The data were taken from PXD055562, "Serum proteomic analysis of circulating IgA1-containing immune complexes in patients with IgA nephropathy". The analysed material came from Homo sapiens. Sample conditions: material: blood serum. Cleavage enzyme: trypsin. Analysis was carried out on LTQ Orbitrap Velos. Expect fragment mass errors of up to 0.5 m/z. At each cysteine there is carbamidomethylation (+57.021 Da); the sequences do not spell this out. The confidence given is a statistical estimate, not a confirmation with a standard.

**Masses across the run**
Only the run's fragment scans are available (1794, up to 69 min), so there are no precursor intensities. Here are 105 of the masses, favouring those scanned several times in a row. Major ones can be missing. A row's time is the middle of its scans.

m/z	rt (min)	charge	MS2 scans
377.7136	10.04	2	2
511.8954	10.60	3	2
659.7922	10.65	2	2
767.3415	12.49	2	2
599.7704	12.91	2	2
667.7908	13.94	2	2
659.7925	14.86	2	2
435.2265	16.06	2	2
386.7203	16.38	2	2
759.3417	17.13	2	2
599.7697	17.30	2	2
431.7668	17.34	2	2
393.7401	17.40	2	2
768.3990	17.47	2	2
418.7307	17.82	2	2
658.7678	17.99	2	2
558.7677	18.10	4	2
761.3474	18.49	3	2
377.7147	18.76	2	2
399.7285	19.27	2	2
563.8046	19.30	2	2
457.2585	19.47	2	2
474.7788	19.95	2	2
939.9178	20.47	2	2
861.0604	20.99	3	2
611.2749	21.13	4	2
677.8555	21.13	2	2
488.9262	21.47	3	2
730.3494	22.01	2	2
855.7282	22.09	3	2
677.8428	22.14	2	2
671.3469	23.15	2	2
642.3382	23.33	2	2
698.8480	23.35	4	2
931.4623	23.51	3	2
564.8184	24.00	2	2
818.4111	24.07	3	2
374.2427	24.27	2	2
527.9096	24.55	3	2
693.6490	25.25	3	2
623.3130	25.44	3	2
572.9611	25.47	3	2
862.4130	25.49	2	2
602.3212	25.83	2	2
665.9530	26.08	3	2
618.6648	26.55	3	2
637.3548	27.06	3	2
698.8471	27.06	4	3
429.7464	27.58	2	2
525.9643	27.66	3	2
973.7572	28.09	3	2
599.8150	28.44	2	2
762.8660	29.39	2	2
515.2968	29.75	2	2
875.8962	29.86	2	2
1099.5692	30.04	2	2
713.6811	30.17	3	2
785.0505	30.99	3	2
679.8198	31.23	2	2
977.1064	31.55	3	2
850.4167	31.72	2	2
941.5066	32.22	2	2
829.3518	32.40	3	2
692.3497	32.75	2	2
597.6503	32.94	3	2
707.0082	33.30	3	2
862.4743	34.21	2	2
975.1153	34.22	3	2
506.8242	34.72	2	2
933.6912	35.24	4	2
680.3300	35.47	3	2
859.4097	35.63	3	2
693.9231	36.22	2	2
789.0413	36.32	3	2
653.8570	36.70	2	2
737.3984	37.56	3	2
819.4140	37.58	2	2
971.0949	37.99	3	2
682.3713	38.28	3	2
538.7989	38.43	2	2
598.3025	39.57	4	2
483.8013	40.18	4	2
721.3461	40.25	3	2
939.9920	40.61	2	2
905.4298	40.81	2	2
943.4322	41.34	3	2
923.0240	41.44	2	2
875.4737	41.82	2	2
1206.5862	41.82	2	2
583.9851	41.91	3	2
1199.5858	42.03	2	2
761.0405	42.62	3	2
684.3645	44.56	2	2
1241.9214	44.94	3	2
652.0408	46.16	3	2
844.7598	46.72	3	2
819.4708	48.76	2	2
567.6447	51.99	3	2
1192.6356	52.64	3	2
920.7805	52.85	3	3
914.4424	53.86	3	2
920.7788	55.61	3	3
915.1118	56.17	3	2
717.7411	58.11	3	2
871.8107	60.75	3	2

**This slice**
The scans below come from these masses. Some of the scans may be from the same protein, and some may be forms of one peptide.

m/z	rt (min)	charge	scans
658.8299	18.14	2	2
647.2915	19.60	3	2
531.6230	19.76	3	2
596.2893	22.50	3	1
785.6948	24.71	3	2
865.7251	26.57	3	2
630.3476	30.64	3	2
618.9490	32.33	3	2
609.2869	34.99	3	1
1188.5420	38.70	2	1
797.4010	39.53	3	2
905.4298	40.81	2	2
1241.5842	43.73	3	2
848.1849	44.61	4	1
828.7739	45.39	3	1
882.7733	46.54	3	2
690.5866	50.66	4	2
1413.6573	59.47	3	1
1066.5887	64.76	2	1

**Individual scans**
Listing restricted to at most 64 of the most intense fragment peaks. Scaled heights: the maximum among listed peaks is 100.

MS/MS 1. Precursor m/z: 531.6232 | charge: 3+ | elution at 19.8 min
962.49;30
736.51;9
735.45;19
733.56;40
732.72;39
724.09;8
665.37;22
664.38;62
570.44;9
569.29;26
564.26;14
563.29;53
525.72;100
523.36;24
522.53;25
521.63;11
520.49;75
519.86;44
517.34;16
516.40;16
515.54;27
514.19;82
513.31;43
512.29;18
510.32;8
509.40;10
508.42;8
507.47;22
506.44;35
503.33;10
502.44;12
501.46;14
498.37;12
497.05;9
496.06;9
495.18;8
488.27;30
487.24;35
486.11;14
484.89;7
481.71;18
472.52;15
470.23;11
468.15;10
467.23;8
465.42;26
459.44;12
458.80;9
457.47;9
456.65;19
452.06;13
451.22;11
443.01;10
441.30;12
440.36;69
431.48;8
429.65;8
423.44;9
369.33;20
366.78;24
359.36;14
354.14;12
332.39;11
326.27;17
Peak assignments: y4 (506.44), y5 +G (563.29), y6 +T (664.38), y7 +A (735.45), y9^2+ +CQ (512.29), y13^2+ (732.72), b8^2+ (465.42), b3-H2O (326.27), b4-NH3 (440.36), y3 or y7-H2O^2+ (359.36), parent-H2O^3+ (525.72), b4-NH3 isotope (441.30), y5 isotope (564.26), y6 isotope (665.37), y7 isotope (736.51)
Candidate sequences:
1. KSKLICQATGFSPR | 99%
From: Immunoglobulin heavy constant mu (IGHM, P01871) (or a close relative)

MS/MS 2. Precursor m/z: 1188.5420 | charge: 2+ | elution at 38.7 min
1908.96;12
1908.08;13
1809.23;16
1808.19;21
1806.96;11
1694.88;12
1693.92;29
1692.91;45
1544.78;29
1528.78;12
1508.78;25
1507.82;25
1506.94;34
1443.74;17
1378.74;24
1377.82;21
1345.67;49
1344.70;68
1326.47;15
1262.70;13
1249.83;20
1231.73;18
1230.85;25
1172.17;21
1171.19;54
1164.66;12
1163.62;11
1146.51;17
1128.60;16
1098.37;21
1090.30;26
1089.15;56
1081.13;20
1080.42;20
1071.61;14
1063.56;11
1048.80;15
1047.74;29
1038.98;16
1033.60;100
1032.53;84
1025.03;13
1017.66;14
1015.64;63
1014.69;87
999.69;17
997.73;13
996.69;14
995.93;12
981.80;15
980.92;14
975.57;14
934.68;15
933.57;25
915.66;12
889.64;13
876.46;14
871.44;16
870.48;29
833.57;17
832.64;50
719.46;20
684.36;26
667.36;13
Peak assignments: y6 (684.36), y7 +W (870.48), y9 +EE (1128.60), y11 +SE (1344.70), y12 +V (1443.74), y13 +T (1544.78), y18^2+ (1033.60), b6 (719.46), b7 +L (832.64), b8 +T (933.57), b9 +V (1032.53), b12 +SEE (1377.82), b13 +E (1506.94), b14 +W (1692.91), b15 +N (1806.96), b16 +T (1908.08), b18^2+ +GE (1047.74), y6-NH3 (667.36), b8-H2O (915.66), b9-H2O (1014.69), b7 isotope (833.57), y7 isotope (871.44), b8 isotope (934.68), b9-H2O isotope (1015.64), y11 isotope (1345.67), b13 isotope (1507.82), b14 isotope (1693.92), b16 isotope (1908.96)
Candidate sequences:
1. YFAHSILTVSEEEWNTGETY | 99%
From: Immunoglobulin heavy constant mu (IGHM, P01871)

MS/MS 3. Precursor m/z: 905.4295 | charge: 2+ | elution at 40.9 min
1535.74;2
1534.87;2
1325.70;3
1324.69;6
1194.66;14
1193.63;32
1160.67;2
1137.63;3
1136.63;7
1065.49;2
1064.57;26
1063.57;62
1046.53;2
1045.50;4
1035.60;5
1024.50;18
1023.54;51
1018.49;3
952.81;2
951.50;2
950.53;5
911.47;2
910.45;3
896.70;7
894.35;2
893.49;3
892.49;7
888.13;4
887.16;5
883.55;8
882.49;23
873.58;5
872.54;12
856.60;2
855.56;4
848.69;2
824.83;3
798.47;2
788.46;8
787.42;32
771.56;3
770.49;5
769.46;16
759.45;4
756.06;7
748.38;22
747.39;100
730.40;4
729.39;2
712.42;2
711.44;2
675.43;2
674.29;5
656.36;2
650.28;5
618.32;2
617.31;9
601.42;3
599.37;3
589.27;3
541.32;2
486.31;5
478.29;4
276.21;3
Peak assignments: y2 +TR (276.21), y4 +SD (478.29), y6 +GD (650.28), y7 +P (747.39), y8 +Y (910.45), y9 +I (1023.54), y10 +I (1136.63), y11 +G (1193.63), y12 +M (1324.69), y13^2+ +W (756.06), b4 (486.31), b5 +M (617.31), b6 +G (674.29), b7 +I (787.42), b9 +IY (1063.57), b10 +P (1160.67), b14 (1534.87), y7-H2O (729.39), y7-NH3 (730.40), y8-H2O (892.49), b5-H2O (599.37), b6-H2O (656.36), b7-H2O (769.46), b8-H2O (882.49), b9-H2O (1045.50), a5 (589.27), a7 (759.45), a8 (872.54), a9 (1035.60), b5 isotope (618.32), b6 isotope (675.43), y7 isotope (748.38), b7-H2O isotope (770.49), b7 isotope (788.46), b8-H2O isotope (883.55), y9 isotope (1024.50), b9-H2O isotope (1046.53), b9 isotope (1064.57), y10 isotope (1137.63), y11 isotope (1194.66), y12 isotope (1325.70), b14 isotope (1535.74)
Candidate sequences:
1. GLEWMGIIYPGDSDTR | 99%
From: Immunoglobulin heavy variable 5-51 (IGHV5-51, A0A0C4DH38)

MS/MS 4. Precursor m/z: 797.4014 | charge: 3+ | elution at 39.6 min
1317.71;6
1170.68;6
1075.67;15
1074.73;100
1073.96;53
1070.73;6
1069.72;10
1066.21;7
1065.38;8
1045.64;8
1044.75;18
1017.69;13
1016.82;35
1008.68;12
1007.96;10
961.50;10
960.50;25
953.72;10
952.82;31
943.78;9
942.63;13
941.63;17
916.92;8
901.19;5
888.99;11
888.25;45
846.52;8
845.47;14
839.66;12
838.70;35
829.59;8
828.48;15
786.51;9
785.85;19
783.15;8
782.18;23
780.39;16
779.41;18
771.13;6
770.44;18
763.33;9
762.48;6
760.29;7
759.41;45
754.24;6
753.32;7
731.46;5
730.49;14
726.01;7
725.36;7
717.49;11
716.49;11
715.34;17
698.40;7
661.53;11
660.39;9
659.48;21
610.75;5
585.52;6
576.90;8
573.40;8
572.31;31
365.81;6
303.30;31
Peak assignments: y2 +KR (303.30), y5 +PGD (572.31), y7 +AS (730.49), y7^2+ (365.81), y8 +D (845.47), y9 +D (960.50), y11^2+ +FL (610.75), y12^2+ +T (661.53), y13^2+ +Q (725.36), y14^2+ +L (782.18), y15^2+ +L (838.70), y16^2+ +V (888.25), y17^2+ +E (952.82), y18^2+ +Q (1016.82), y19^2+ +D (1073.96), y20^3+ +K (759.41), b6 (715.34), b7 +L (828.48), b8 +L (941.63), b9 +Q (1069.72), b10 +T (1170.68), b11 +F (1317.71), b19^2+ (1044.75), b6-NH3 (698.40), b10-H2O^2+ (576.90), b16-H2O^2+ (901.19), y6 or b11^2+ (659.48), y5 isotope (573.40), y7 isotope (731.46), y8 isotope (846.52), b8 isotope (942.63), y9 isotope (961.50), b9 isotope (1070.73)
Candidate sequences:
1. DKDQEVLLQTFLDDASPGDKR | 99%
From: Apolipoprotein B-100 (APOB, P04114)

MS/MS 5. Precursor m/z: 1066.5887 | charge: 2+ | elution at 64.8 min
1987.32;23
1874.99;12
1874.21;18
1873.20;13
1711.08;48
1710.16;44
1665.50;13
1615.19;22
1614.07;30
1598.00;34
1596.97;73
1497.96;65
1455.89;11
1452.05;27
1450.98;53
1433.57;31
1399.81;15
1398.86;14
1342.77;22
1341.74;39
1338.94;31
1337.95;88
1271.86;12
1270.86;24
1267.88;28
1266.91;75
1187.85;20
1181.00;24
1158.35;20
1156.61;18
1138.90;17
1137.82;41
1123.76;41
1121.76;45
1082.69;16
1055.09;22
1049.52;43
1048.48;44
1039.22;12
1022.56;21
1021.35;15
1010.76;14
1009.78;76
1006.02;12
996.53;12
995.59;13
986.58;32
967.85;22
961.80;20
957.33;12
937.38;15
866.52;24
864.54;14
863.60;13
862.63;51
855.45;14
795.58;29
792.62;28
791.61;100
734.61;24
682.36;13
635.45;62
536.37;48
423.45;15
Peak assignments: y3 +YLK (423.45), y4 +L (536.37), y5 +V (635.45), y6 +V (734.61), y7 +G (791.61), y8 +A (862.63), y9 +F (1009.78), y10 +Q (1137.82), y11 +E (1266.91), y12 +A (1337.95), y13 +L (1450.98), y14 +Y (1614.07), b5 (682.36), b6 +L (795.58), b7 +A (866.52), b8 +E (995.59), b9 +Q (1123.76), b10 +F (1270.86), b11 +A (1341.74), b12 +G (1398.86), b13 +V (1497.96), b14 +V (1596.97), b15 +L (1710.16), b16 +Y (1873.20), a8 (967.85), y7 isotope (792.62), y8 isotope (863.60), y9 isotope (1010.76), y10 isotope (1138.90), y11 isotope (1267.88), b10 isotope (1271.86), y12 isotope (1338.94), b11 isotope (1342.77), b12 isotope (1399.81), y13 isotope (1452.05), b14 isotope (1598.00), y14 isotope (1615.19), b15 isotope (1711.08), b16 isotope (1874.21)
Candidate sequences:
1. YELLYLAEQFAGVVLYLK | 99%
From: Vitamin K-dependent protein S (PROS1, P07225)

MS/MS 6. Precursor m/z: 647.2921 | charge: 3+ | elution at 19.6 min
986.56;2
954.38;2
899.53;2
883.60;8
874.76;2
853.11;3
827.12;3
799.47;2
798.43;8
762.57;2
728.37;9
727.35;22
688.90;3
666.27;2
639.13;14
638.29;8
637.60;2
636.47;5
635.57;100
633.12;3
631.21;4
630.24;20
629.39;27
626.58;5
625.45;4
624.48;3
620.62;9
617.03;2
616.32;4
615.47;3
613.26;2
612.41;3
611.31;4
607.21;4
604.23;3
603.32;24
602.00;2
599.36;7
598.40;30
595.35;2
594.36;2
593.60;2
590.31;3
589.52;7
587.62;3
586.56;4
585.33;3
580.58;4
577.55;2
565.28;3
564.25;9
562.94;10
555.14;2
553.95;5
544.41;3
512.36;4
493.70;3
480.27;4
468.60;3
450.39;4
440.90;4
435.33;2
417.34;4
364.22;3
Peak assignments: y3 +ELR (417.34), y4 +M(+15.99) (564.25), y5 +Y (727.35), y6 +A (798.43), y7 +T (899.53), y8 +S (986.56), y11^2+ +TST (638.29), b9 (954.38), y11-H2O^2+ (629.39), b11-H2O^2+ (562.94), b12-H2O^2+ (598.40), y4 isotope (565.28), y5 isotope (728.37), y6 isotope (799.47)
Candidate sequences:
1. VTM(+15.99)TTDTSTSTAYM(+15.99)ELR | 99%
From: Immunoglobulin heavy variable 1-18 (IGHV1-18, A0A0C4DH31)

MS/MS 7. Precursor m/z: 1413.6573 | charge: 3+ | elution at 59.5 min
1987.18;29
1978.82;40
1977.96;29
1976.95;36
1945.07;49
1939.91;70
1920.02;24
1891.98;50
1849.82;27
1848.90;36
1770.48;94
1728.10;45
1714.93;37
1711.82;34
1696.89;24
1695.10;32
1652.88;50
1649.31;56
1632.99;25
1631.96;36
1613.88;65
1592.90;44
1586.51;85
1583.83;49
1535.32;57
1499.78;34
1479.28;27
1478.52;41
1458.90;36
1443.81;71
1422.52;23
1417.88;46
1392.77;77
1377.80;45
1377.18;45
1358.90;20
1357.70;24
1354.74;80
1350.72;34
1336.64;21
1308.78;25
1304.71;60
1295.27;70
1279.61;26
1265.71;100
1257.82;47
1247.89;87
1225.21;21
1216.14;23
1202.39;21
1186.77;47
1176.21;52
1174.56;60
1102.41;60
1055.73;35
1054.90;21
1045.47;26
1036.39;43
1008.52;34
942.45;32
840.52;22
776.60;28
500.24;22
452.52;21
Peak assignments: y11 (1357.70), y12 +T (1458.90), y15 +DDC (1848.90), y16 +Q (1976.95), y17^2+ +I (1045.47), y19^2+ +EQ(+0.98) (1174.56), y20^2+ +M(+15.99) (1247.89), y21^2+ +L (1304.71), y24^2+ +ANY (1478.52), y25^2+ +I (1535.32), y26^2+ +D (1592.90), y27^2+ +L (1649.31), y29^2+ +EL (1770.48), b9 (942.45), b10 +L (1055.73), b13 +DIA (1354.74), b15 +NY (1631.96), b17 +LM(+15.99) (1891.98), b33^2+ (1920.02), y28-H2O^2+ (1696.89), b13-H2O (1336.64), y11 isotope (1358.90), b15 isotope (1632.99), y15 isotope (1849.82), y16 isotope (1977.96)
Candidate sequences:
1. TNPTGTQELLDIANYLM(+15.99)EQ(+0.98)IQDDCTGDEDYTYLILR | 55%
2. TNPTGTQELLDIANYLM(+15.99)EQIQDDCTGDEDYTYLILR picked at isotope +1 | 15%
3. TNPTGTQELLDIANYLM(+15.99)EQIQ(+0.98)DDCTGDEDYTYLILR | 10%
From: Apolipoprotein B-100 (APOB, P04114)

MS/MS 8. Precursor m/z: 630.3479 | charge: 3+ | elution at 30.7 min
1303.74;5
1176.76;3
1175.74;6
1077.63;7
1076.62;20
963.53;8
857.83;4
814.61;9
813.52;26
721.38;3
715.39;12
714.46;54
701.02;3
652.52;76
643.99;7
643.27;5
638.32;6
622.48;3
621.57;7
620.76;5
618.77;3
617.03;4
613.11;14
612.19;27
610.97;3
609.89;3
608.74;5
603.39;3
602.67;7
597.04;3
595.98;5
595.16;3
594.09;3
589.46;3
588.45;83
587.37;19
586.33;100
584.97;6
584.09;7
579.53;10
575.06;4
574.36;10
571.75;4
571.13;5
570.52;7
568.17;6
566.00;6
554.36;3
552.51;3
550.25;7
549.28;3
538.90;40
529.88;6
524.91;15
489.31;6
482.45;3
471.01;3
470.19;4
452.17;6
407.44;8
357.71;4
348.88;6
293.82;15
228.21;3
Peak assignments: y9 (1076.62), y9^2+ (538.90), y10 +V (1175.74), y10^2+ (588.45), y11 +Q (1303.74), y11^2+ (652.52), b5 (586.33), b5^2+ (293.82), b6 +Q (714.46), b7 +V (813.52), b7^2+ (407.44), y2-H2O (228.21), y10-H2O^2+ (579.53), b5 isotope (587.37), b6 isotope (715.39), b7 isotope (814.61), y9 isotope (1077.63), y10 isotope (1176.76)
Candidate sequences:
1. RNSLDQVVLEVM(+15.99)DKVK | 85%
From: Protein TESPA1 (TESPA1, A2RU30)

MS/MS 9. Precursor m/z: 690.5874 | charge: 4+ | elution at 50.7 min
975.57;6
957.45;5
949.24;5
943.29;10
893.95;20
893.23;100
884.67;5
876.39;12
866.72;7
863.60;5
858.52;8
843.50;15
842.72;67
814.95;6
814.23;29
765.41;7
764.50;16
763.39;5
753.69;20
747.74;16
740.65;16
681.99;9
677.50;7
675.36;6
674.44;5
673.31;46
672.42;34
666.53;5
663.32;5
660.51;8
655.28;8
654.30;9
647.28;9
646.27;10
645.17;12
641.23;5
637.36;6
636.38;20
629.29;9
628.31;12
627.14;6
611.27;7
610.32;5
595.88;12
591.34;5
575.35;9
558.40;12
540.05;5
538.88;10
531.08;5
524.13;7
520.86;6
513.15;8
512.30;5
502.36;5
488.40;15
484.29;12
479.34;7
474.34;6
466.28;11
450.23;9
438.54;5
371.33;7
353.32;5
Peak assignments: y3 +M(+15.99)QR (450.23), y4 +W (636.38), y5 +Q (764.50), y6 +V (863.60), y12^2+ (740.65), y13^2+ +F (814.23), y14^2+ +G (842.72), y15^2+ +T (893.23), b5 (502.36), b7 +TC (763.39), b8 +L (876.39), b9 +V (975.57), b5-H2O (484.29), b8-H2O (858.52), a6 (575.35), y4 isotope (637.36), y5 isotope (765.41)
Candidate sequences:
1. ESATITCLVTGFSPADVFVQWM(+15.99)QR | 90%
From: Immunoglobulin heavy constant mu (IGHM, P01871) (or a close relative)

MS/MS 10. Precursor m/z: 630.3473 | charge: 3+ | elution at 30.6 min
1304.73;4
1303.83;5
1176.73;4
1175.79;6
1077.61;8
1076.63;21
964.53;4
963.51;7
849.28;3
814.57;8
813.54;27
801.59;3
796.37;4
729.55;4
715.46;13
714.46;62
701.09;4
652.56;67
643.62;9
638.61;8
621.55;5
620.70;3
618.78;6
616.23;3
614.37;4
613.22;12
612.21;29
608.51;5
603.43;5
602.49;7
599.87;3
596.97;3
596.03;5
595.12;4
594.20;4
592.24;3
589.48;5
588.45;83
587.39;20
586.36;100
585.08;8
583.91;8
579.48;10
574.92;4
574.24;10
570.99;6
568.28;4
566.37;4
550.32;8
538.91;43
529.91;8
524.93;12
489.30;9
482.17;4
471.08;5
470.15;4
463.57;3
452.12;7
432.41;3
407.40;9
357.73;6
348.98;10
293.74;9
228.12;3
The same precursor as scan 8 and at about the same time. The peaks in common include that scan's b7, b7^2+, y9, y9^2+, y10, y10^2+, y11 and y11^2+.
Peak assignments: y9 (1076.63), y9^2+ (538.91), y10 +V (1175.79), y10^2+ (588.45), y11 +Q (1303.83), y11^2+ (652.56), b5 (586.36), b5^2+ (293.74), b6 +Q (714.46), b6^2+ (357.73), b7 +V (813.54), b7^2+ (407.40), y9-H2O^2+ (529.91), y10-H2O^2+ (579.48), y11-H2O^2+ (643.62), b5-H2O (568.28), b6-H2O^2+ (348.98), b7-NH3 (796.37), y4 or y8^2+ (489.30), b5 isotope (587.39), b6 isotope (715.46), b7 isotope (814.57), y9 isotope (1077.61), y10 isotope (1176.73), y11 isotope (1304.73)
Candidate sequences:
1. RNSLDQVVLEVM(+15.99)DKVK | 85%
2. RNSLDQVLVEVM(+15.99)DKVK | 5%
From: Protein TESPA1 (TESPA1, A2RU30)

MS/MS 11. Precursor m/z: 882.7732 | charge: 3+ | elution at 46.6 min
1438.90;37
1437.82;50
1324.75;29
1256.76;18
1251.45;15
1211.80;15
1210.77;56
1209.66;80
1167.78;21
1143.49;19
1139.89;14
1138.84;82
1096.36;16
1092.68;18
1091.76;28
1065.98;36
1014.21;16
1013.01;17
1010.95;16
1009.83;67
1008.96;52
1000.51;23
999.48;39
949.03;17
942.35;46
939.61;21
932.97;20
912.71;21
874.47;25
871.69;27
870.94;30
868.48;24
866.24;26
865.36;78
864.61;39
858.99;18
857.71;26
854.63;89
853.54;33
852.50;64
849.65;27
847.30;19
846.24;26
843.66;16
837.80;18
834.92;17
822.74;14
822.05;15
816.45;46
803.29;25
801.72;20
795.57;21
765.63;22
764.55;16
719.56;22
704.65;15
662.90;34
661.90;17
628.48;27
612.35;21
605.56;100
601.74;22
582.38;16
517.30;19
Peak assignments: y7 (795.57), y8 +G (852.50), y9 +F (999.48), y11 +PI (1209.66), y12^2+ +I (661.90), y17^2+ (942.35), y20^2+ +GLE (1091.76), b8 (764.55), b13 (1324.75), b13^2+ (662.90), b14 +I (1437.82), b14^2+ (719.56), y11^2+ or y5-H2O (605.56), y8 isotope (853.54), y9 isotope (1000.51), y11 isotope (1210.77), b14 isotope (1438.90)
Candidate sequences:
1. (-17.03)-QAPGQGLEWM(+15.99)GGIIPIFGTANYAQK | 90%
From: Immunoglobulin heavy variable 1-69D (IGHV1-69D, A0A0B4J2H0) (or a close relative)

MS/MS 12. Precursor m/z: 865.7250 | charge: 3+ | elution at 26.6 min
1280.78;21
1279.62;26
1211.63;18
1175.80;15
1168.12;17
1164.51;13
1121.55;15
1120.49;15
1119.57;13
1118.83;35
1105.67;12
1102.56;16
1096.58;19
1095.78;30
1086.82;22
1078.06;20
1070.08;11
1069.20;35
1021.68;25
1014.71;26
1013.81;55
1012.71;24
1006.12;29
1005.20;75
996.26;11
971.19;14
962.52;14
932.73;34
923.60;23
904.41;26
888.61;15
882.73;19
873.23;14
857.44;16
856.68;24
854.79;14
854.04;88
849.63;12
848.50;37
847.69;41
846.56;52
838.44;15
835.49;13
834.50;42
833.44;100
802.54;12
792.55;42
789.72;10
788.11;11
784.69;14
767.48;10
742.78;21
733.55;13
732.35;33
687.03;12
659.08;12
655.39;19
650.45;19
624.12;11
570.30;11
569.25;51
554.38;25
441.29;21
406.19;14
Peak assignments: y3 +CAR (406.19), y4 +Y (569.25), y5 +Y (732.35), y6 +T (833.44), y7 +A (904.41), y9 +DT (1120.49), y11^2+ +PV (659.08), y16^2+ (971.19), y17^2+ +T (1021.68), y18^2+ +L (1078.06), b4 (441.29), b5 +L (554.38), b6 +T (655.39), b7 +M(+15.99) (802.54), b10 +TNM(+15.99) (1164.51), b11 +D (1279.62), b15^2+ (846.56), b17^2+ +AT (932.73), b18^2+ +Y (1013.81), b19^2+ +Y (1095.78), b20^2+ +C (1175.80), b17-H2O^2+ (923.60), b18-H2O^2+ (1005.20), y4 isotope (570.30), y6 isotope (834.50), b11 isotope (1280.78)
Candidate sequences:
1. NQVVLTM(+15.99)TNM(+15.99)DPVDTATYYCAR | 99%
From: Immunoglobulin heavy variable 2-70D (IGHV2-70D, A0A0C4DH43) (or a close relative)

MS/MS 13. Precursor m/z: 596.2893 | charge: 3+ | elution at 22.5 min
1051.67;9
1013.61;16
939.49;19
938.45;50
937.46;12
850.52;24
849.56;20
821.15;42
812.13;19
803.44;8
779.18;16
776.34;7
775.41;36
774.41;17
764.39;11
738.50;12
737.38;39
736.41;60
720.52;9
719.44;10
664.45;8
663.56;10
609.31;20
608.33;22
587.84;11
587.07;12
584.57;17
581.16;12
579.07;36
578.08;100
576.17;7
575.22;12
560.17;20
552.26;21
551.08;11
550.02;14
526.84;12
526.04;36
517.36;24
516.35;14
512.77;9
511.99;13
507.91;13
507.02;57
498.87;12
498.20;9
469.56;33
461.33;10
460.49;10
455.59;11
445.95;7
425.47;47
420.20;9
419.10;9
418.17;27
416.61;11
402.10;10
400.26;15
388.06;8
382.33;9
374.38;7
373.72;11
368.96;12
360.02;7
Peak assignments: y4 (461.33), y5 +M(+15.99) (608.33), y6 +Q (736.41), y7 +L (849.56), y7^2+ (425.47), y8^2+ +Y (507.02), y13^2+ (779.18), b7 (775.41), b8 +Y (938.45), b8^2+ (469.56), b9^2+ +L (526.04), b13^2+ (764.39), b14^2+ +L (821.15), b7 isotope (776.34), b8 isotope (939.49)
Candidate sequences:
1. DDSKN(+0.98)TLYLQM(+15.99)NSLK | 50%
2. DDSKNTLYLQ(+0.98)M(+15.99)NSLK | 30%
3. DDSKNTLYLQM(+15.99)N(+0.98)SLK | 5%
From: Immunoglobulin heavy variable 3-15 (IGHV3-15, A0A0B4J1V0)

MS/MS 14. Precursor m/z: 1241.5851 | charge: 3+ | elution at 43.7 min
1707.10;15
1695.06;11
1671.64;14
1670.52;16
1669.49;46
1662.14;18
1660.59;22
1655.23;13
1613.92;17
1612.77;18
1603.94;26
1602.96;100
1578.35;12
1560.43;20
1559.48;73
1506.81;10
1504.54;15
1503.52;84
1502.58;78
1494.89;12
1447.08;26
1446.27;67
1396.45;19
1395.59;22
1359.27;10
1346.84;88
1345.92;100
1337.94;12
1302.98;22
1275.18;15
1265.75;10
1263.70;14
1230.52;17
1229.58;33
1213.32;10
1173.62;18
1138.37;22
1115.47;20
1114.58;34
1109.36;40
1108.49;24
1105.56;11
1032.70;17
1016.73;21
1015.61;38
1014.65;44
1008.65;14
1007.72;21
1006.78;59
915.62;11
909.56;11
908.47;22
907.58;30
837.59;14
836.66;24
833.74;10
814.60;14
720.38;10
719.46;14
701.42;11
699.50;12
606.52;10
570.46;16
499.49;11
Peak assignments: y4 (499.49), y5 +A (570.46), y6 +E (699.50), y7 +H (836.66), y8 +A (907.58), y9 +V (1006.78), y10 +V (1105.56), y11 +C (1265.75), y19^2+ (1109.36), y20^2+ +E (1173.62), y22^2+ +EE (1302.98), y25^2+ +TVS (1446.27), y26^2+ +L (1502.58), y27^2+ +I (1559.48), y28^2+ +S (1602.96), y30^2+ +AH (1707.10), b5 (606.52), b6 +I (719.46), b9 +LTV (1032.70), b13 (1506.81), b23^2+ (1359.27), b29^2+ (1669.49), b6-H2O (701.42), b7-H2O (814.60), b8-H2O (915.62), b9-H2O (1014.65), b29-H2O^2+ (1660.59), b28^2+ or y14-H2O (1612.77), y7 isotope (837.59), y8 isotope (908.47), y9 isotope (1007.72)
Candidate sequences:
1. YFAHSILTVSEEEWNTGQTYTCVVAHEALPNR | 90%
From: Immunoglobulin mu heavy chain (P0DOX6)

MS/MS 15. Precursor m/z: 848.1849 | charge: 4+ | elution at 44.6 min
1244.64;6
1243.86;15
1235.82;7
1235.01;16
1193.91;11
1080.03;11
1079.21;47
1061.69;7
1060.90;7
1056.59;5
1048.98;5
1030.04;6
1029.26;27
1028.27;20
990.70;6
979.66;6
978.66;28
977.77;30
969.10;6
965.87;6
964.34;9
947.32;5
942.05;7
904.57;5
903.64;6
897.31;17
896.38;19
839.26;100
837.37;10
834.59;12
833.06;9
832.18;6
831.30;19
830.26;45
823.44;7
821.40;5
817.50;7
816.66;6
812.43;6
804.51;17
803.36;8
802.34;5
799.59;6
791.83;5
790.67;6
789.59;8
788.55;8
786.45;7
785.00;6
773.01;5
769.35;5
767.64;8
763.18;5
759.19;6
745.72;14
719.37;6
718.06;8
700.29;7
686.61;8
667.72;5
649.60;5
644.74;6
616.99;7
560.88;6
Peak assignments: y15^2+ (839.26), y16^2+ +D (896.38), y17^2+ +Y (977.77), y18^2+ +T (1028.27), y19^2+ +T (1079.21), y22^2+ +TDL (1243.86), b7 (804.51), b8 +V (903.64), b21^2+ (1193.91)
Candidate sequences:
1. STKLTCLVTDLTTYDSVTISWTREENGAVK picked at isotope +1 | 90%
From: Immunoglobulin mu heavy chain (P0DOX6)

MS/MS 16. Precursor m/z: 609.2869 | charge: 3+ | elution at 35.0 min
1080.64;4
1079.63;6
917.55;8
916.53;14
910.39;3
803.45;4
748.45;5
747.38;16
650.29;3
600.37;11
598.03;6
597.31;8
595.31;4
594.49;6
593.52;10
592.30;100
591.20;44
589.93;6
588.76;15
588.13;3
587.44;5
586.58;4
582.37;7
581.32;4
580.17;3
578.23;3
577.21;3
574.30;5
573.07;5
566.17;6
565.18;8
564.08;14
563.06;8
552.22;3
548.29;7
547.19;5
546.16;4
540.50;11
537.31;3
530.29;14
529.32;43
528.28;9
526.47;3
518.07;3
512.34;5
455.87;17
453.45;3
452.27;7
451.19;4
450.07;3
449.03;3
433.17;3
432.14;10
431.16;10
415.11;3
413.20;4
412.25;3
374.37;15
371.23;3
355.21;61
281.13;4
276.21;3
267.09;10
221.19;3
Compared with scan 3, this peptide measures about 15.99 Da heavier. Recurring here: that scan's y2, y6, y7 and y8. Shifted by that mass: scan 3's b7 to 803.45, b9 to 1079.63.
Peak assignments: y2 +TR (276.21), y6 (650.29), y7 +P (747.38), y8 +Y (910.39), y8^2+ (455.87), y9^2+ +I (512.34), y11^2+ +GI (597.31), b7 (803.45), b8 +I (916.53), b9 +Y (1079.63), b9^2+ (540.50), y7^2+ or y3-NH3 (374.37), y7 isotope (748.45), b8 isotope (917.55), b9 isotope (1080.64)
Candidate sequences:
1. GLEWM(+15.99)GIIYPGDSDTR | 90%
From: Immunoglobulin heavy variable 5-51 (IGHV5-51, A0A0C4DH38)

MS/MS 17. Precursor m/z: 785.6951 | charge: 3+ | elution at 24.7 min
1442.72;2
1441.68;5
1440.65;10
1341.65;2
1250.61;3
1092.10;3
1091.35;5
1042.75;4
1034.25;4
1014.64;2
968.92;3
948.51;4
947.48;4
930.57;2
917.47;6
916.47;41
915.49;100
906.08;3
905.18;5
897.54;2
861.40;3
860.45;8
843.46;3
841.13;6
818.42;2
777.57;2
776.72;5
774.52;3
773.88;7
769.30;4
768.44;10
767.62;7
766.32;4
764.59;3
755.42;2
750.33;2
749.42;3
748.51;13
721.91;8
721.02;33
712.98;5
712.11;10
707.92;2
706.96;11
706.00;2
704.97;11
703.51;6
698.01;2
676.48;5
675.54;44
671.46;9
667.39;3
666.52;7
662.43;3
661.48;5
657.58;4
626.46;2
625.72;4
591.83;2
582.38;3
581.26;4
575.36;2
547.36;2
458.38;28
Peak assignments: y5 (575.36), y6 +Q (703.51), y7 +D (818.42), y8 +P (915.49), y8^2+ (458.38), y9 +V (1014.64), y11^2+ +M(+15.99)C (661.48), y12^2+ +S (704.97), y13^2+ +S (748.51), y15^2+ +NA (841.13), y16^2+ +Q (905.18), y17^2+ +Q (968.92), b5 (547.36), b6 +Q (675.54), b8 +NA (860.45), b9 +S (947.48), b12 +SM(+15.99)C (1341.65), b12^2+ (671.46), b13 +V (1440.65), b13^2+ (721.02), y8-H2O (897.54), b8-NH3 (843.46), b13-H2O^2+ (712.11), b6 isotope (676.48), b8 isotope (861.40), y8 isotope (916.47), b13 isotope (1441.68)
Candidate sequences:
1. GLTFQQNASSM(+15.99)CVPDQDTAIR | 99%
From: Immunoglobulin heavy constant mu (IGHM, P01871) (or a close relative)

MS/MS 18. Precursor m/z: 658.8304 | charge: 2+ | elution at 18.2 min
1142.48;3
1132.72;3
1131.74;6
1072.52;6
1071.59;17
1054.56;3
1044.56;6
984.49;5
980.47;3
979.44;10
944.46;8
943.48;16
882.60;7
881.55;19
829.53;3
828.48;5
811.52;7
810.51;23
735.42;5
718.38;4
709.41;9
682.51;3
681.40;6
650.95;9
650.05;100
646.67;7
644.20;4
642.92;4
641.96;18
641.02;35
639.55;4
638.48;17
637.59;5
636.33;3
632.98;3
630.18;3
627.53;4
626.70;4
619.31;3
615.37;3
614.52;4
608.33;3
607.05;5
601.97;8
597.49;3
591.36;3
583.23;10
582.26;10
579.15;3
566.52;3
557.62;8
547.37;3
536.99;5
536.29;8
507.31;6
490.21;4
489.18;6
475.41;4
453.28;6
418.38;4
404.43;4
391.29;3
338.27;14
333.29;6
Peak assignments: y3 +SVK (333.29), y4 +A (404.43), y5 +A (475.41), y6 +Y (638.48), y7 +A (709.41), y8 +T (810.51), y9 +A (881.55), y10 +Y (1044.56), b5 (507.31), b6 +T (608.33), b10 (984.49), b11 +S (1071.59), b5-H2O (489.18), b6-NH3 (591.36), b11-NH3 (1054.56), parent-H2O^2+ (650.05), y6 isotope (639.55), y8 isotope (811.52), y9 isotope (882.60), b11 isotope (1072.52)
Candidate sequences:
1. ANSYATAYAASVK | 99%
From: Immunoglobulin heavy variable 3-73 (IGHV3-73, A0A0B4J1V6)

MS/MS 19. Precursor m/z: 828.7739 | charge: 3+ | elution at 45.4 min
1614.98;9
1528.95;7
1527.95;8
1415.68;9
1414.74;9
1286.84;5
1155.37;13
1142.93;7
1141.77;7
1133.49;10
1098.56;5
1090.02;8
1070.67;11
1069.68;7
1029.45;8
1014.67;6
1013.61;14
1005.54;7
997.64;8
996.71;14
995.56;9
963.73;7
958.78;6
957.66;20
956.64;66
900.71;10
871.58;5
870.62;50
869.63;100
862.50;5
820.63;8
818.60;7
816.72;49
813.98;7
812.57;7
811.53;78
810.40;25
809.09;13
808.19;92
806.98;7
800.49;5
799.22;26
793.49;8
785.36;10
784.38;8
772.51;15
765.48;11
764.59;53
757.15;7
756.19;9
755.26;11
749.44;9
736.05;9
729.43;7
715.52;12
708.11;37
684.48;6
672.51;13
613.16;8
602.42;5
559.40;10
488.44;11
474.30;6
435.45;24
Peak assignments: y4 (488.44), y5 +A (559.40), y7 +GV (715.52), y8 +G (772.51), y9 +P (869.63), y9^2+ (435.45), y10 +S (956.64), y11 +L (1069.68), y16^2+ (736.05), y19^2+ +DTL (900.71), y21^2+ +PL (1005.54), b5 (474.30), b7 +PL (684.48), b10 +DTL (1013.61), b11 +G (1070.67), b13 +SE (1286.84), b14^2+ +G (672.51), b15 +A (1414.74), b15^2+ (708.11), b16 +L (1527.95), b16^2+ (764.59), b17 +S (1614.98), b17^2+ (808.19), b25^2+ (1155.37), y21-H2O^2+ (996.71), b10-H2O (995.56), b17-H2O^2+ (799.22), y9 isotope (870.62), y10 isotope (957.66), b10 isotope (1014.67), b15 isotope (1415.68), b16 isotope (1528.95)
Candidate sequences:
1. VTASDPLDTLGSEGALSPGGVASLLR picked at isotope +1 | 90%
From: Complement C4-B (C4B, P0C0L5) (or a close relative)

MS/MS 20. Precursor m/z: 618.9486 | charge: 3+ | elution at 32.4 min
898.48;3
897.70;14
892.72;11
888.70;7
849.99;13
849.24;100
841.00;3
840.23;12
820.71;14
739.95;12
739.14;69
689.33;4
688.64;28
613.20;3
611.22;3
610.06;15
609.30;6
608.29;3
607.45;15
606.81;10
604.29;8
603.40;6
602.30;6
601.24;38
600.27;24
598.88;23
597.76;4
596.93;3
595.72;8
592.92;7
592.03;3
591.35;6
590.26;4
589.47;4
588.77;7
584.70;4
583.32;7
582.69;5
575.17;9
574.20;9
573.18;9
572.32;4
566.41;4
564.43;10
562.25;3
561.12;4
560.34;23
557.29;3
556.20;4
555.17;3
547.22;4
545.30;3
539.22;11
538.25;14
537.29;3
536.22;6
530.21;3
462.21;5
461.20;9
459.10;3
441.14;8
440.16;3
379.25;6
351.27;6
Peak assignments: y8^2+ (564.43), y10^2+ +FT (688.64), y11^2+ +T (739.14), y12^2+ +Y (820.71), y13^2+ +G (849.24), y14^2+ +S (892.72), b4 (379.25)
Candidate sequences:
1. ASGYTFTGYYM(+15.99)HWVR | 90%
From: Immunoglobulin heavy variable 1-2 (IGHV1-2, P23083)

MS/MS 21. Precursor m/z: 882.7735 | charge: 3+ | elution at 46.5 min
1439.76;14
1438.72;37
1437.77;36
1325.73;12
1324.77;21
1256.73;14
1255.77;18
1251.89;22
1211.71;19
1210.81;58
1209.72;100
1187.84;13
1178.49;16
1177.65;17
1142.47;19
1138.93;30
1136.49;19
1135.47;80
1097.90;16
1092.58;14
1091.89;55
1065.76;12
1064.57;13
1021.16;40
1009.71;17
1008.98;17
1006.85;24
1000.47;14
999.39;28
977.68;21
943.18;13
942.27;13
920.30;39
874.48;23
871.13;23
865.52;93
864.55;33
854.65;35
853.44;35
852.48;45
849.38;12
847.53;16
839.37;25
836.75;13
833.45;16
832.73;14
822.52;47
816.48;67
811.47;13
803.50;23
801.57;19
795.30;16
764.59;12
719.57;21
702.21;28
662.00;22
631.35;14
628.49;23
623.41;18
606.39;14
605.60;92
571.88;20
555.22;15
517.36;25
The same precursor as scan 11 and at about the same time. Recurring here: scan 11's b14^2+, y7, y8, y9, y11, y12^2+, y17^2+ and y20^2+.
Peak assignments: y5 (623.41), y7 +TA (795.30), y8 +G (852.48), y9 +F (999.39), y11 +PI (1209.72), y12^2+ +I (662.00), y16^2+ (849.38), y17^2+ +W (942.27), y18^2+ +E (1006.85), y20^2+ +GL (1091.89), b8 (764.59), b13 (1324.77), b14 +I (1437.77), b14^2+ (719.57), b23-H2O^2+ (1177.65), y9 isotope (1000.47), y11 isotope (1210.81), b13 isotope (1325.73), b14 isotope (1438.72)
Candidate sequences:
1. (-17.03)-QAPGQGLEWM(+15.99)GGIIPIFGTANYAQK | 98%
From: Immunoglobulin heavy variable 1-69D (IGHV1-69D, A0A0B4J2H0) (or a close relative)

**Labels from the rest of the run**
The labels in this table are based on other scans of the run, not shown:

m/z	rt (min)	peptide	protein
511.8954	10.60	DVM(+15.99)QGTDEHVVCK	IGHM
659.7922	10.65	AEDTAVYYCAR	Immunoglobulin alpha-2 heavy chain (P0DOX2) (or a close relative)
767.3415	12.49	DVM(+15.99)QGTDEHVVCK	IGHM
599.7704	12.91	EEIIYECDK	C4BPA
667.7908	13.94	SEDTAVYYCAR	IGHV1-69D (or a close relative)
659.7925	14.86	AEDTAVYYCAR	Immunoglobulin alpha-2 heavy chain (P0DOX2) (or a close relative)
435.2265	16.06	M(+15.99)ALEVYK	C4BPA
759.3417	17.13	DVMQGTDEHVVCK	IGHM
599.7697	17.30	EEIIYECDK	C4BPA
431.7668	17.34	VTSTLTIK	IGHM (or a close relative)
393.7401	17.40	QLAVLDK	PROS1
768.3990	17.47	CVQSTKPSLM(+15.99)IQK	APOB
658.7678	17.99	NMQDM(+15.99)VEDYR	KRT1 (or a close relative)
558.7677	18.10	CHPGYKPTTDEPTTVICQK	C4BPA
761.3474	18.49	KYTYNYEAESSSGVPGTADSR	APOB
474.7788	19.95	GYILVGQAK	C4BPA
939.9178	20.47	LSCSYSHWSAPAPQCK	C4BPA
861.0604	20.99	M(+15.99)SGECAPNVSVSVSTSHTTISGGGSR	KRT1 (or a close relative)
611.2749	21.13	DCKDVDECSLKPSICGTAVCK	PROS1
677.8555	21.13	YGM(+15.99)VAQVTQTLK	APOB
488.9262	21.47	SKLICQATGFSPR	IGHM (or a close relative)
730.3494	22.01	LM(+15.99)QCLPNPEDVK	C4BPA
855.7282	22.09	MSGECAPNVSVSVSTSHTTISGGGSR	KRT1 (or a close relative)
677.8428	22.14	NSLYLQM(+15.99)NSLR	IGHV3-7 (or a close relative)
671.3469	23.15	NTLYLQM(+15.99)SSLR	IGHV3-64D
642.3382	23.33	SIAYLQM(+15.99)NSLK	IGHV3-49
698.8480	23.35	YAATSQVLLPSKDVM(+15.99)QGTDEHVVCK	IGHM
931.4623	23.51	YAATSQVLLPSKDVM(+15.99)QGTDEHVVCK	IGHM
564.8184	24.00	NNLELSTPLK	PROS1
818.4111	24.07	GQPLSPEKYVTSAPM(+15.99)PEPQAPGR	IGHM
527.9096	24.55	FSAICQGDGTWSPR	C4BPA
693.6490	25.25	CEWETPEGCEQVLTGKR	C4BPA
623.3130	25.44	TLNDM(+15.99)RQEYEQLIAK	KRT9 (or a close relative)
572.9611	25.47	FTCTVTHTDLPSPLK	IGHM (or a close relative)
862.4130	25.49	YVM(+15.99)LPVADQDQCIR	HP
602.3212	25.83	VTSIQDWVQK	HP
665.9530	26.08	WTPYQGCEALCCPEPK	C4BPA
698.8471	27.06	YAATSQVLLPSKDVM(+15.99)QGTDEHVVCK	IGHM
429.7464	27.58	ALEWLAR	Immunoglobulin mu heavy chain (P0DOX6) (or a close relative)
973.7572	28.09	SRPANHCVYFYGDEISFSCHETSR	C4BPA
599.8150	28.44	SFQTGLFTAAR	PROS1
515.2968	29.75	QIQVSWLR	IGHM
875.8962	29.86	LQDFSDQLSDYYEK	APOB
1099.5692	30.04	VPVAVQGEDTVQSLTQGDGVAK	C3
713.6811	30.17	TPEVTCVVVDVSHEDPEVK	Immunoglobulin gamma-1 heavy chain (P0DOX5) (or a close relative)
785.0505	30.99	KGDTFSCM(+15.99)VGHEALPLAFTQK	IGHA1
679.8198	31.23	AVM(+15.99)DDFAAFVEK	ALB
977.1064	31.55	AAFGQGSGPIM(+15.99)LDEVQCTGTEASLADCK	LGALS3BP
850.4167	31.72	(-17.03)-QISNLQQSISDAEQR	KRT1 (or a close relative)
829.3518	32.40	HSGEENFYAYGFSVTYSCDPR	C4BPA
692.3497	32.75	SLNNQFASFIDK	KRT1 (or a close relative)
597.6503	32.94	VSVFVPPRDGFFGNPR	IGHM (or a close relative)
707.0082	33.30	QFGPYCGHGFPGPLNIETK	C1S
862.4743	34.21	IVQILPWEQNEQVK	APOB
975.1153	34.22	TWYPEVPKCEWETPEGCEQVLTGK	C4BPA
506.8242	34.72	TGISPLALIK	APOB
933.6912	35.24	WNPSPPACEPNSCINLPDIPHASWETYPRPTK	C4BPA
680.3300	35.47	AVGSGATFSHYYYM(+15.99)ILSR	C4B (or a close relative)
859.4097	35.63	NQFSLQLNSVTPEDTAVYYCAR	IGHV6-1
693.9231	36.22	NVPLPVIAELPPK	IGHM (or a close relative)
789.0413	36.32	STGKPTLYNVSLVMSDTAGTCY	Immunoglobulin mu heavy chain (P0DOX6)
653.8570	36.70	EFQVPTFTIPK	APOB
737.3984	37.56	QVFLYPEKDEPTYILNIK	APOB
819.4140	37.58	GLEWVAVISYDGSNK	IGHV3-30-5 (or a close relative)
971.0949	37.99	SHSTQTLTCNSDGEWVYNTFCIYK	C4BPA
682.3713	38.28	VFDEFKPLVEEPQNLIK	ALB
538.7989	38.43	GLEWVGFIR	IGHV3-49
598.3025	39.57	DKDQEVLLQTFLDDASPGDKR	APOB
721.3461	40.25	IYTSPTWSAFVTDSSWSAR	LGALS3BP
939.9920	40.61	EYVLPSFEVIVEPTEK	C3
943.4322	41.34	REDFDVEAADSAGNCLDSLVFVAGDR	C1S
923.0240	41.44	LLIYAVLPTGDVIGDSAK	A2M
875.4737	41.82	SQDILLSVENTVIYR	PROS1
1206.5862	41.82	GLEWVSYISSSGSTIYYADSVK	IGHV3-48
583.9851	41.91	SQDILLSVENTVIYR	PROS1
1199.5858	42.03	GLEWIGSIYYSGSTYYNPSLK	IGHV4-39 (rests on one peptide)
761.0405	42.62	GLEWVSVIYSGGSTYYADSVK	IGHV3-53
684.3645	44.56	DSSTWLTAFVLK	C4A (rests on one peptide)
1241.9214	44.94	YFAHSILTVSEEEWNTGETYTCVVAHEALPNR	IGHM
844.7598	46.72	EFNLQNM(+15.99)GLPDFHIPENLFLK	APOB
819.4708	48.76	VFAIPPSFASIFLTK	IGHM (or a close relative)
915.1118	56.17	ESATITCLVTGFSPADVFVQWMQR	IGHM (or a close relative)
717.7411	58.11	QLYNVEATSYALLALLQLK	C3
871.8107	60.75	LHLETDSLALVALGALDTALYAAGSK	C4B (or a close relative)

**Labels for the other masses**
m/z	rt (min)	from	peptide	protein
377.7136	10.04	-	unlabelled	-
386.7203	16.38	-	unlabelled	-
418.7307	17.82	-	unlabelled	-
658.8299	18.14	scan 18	ANSYATAYAASVK	IGHV3-73
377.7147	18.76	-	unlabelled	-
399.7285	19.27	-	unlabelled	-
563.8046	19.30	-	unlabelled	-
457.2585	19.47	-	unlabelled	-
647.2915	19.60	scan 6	VTM(+15.99)TTDTSTSTAYM(+15.99)ELR	IGHV1-18
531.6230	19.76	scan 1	KSKLICQATGFSPR	IGHM (or a close relative)
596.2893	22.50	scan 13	DDSKN(+0.98)TLYLQM(+15.99)NSLK (site uncertain)	IGHV3-15
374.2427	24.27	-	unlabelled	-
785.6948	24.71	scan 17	GLTFQQNASSM(+15.99)CVPDQDTAIR	IGHM (or a close relative)
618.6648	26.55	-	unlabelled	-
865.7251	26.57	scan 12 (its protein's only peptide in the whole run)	NQVVLTM(+15.99)TNM(+15.99)DPVDTATYYCAR	IGHV2-70D (or a close relative) (rests on one peptide)
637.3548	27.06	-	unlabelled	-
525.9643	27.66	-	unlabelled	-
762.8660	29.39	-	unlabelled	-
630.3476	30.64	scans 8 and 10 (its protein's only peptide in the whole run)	RNSLDQVVLEVM(+15.99)DKVK	TESPA1 (rests on one peptide)
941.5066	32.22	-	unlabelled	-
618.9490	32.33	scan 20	ASGYTFTGYYM(+15.99)HWVR	IGHV1-2
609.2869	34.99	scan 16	GLEWM(+15.99)GIIYPGDSDTR	IGHV5-51
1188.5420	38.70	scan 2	YFAHSILTVSEEEWNTGETY	IGHM
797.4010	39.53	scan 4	DKDQEVLLQTFLDDASPGDKR	APOB
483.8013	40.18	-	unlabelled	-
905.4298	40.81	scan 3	GLEWMGIIYPGDSDTR	IGHV5-51
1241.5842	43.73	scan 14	YFAHSILTVSEEEWNTGQTYTCVVAHEALPNR	Immunoglobulin mu heavy chain (P0DOX6)
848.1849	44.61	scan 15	STKLTCLVTDLTTYDSVTISWTREENGAVK picked at isotope +1	Immunoglobulin mu heavy chain (P0DOX6)
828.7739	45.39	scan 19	VTASDPLDTLGSEGALSPGGVASLLR picked at isotope +1	C4B (or a close relative)
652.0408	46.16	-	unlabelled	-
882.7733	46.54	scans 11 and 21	(-17.03)-QAPGQGLEWM(+15.99)GGIIPIFGTANYAQK	IGHV1-69D (or a close relative)
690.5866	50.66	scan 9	ESATITCLVTGFSPADVFVQWM(+15.99)QR	IGHM (or a close relative)
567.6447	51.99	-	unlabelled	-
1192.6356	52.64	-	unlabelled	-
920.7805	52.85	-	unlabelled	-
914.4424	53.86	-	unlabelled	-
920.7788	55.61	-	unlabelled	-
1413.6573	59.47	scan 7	TNPTGTQELLDIANYLM(+15.99)EQ(+0.98)IQDDCTGDEDYTYLILR (modification uncertain)	APOB
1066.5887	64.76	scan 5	YELLYLAEQFAGVVLYLK	PROS1

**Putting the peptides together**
- Scans 1, 2, 9 and 17: 4 peptides of Immunoglobulin heavy constant mu (IGHM, P01871). These scans cover residues 129-142, 203-223, 345-368 and 392-411 of its 474 residues. 3 of the peptides could also come from a close relative.
- Scans 4 and 7: 2 peptides of Apolipoprotein B-100 (APOB, P04114). These scans cover residues 455-490 and 538-558 of its 4563 residues.
- Scans 14 and 15: 2 peptides of Immunoglobulin mu heavy chain (P0DOX6). These scans cover residues 362-391 and 515-546 of its 576 residues.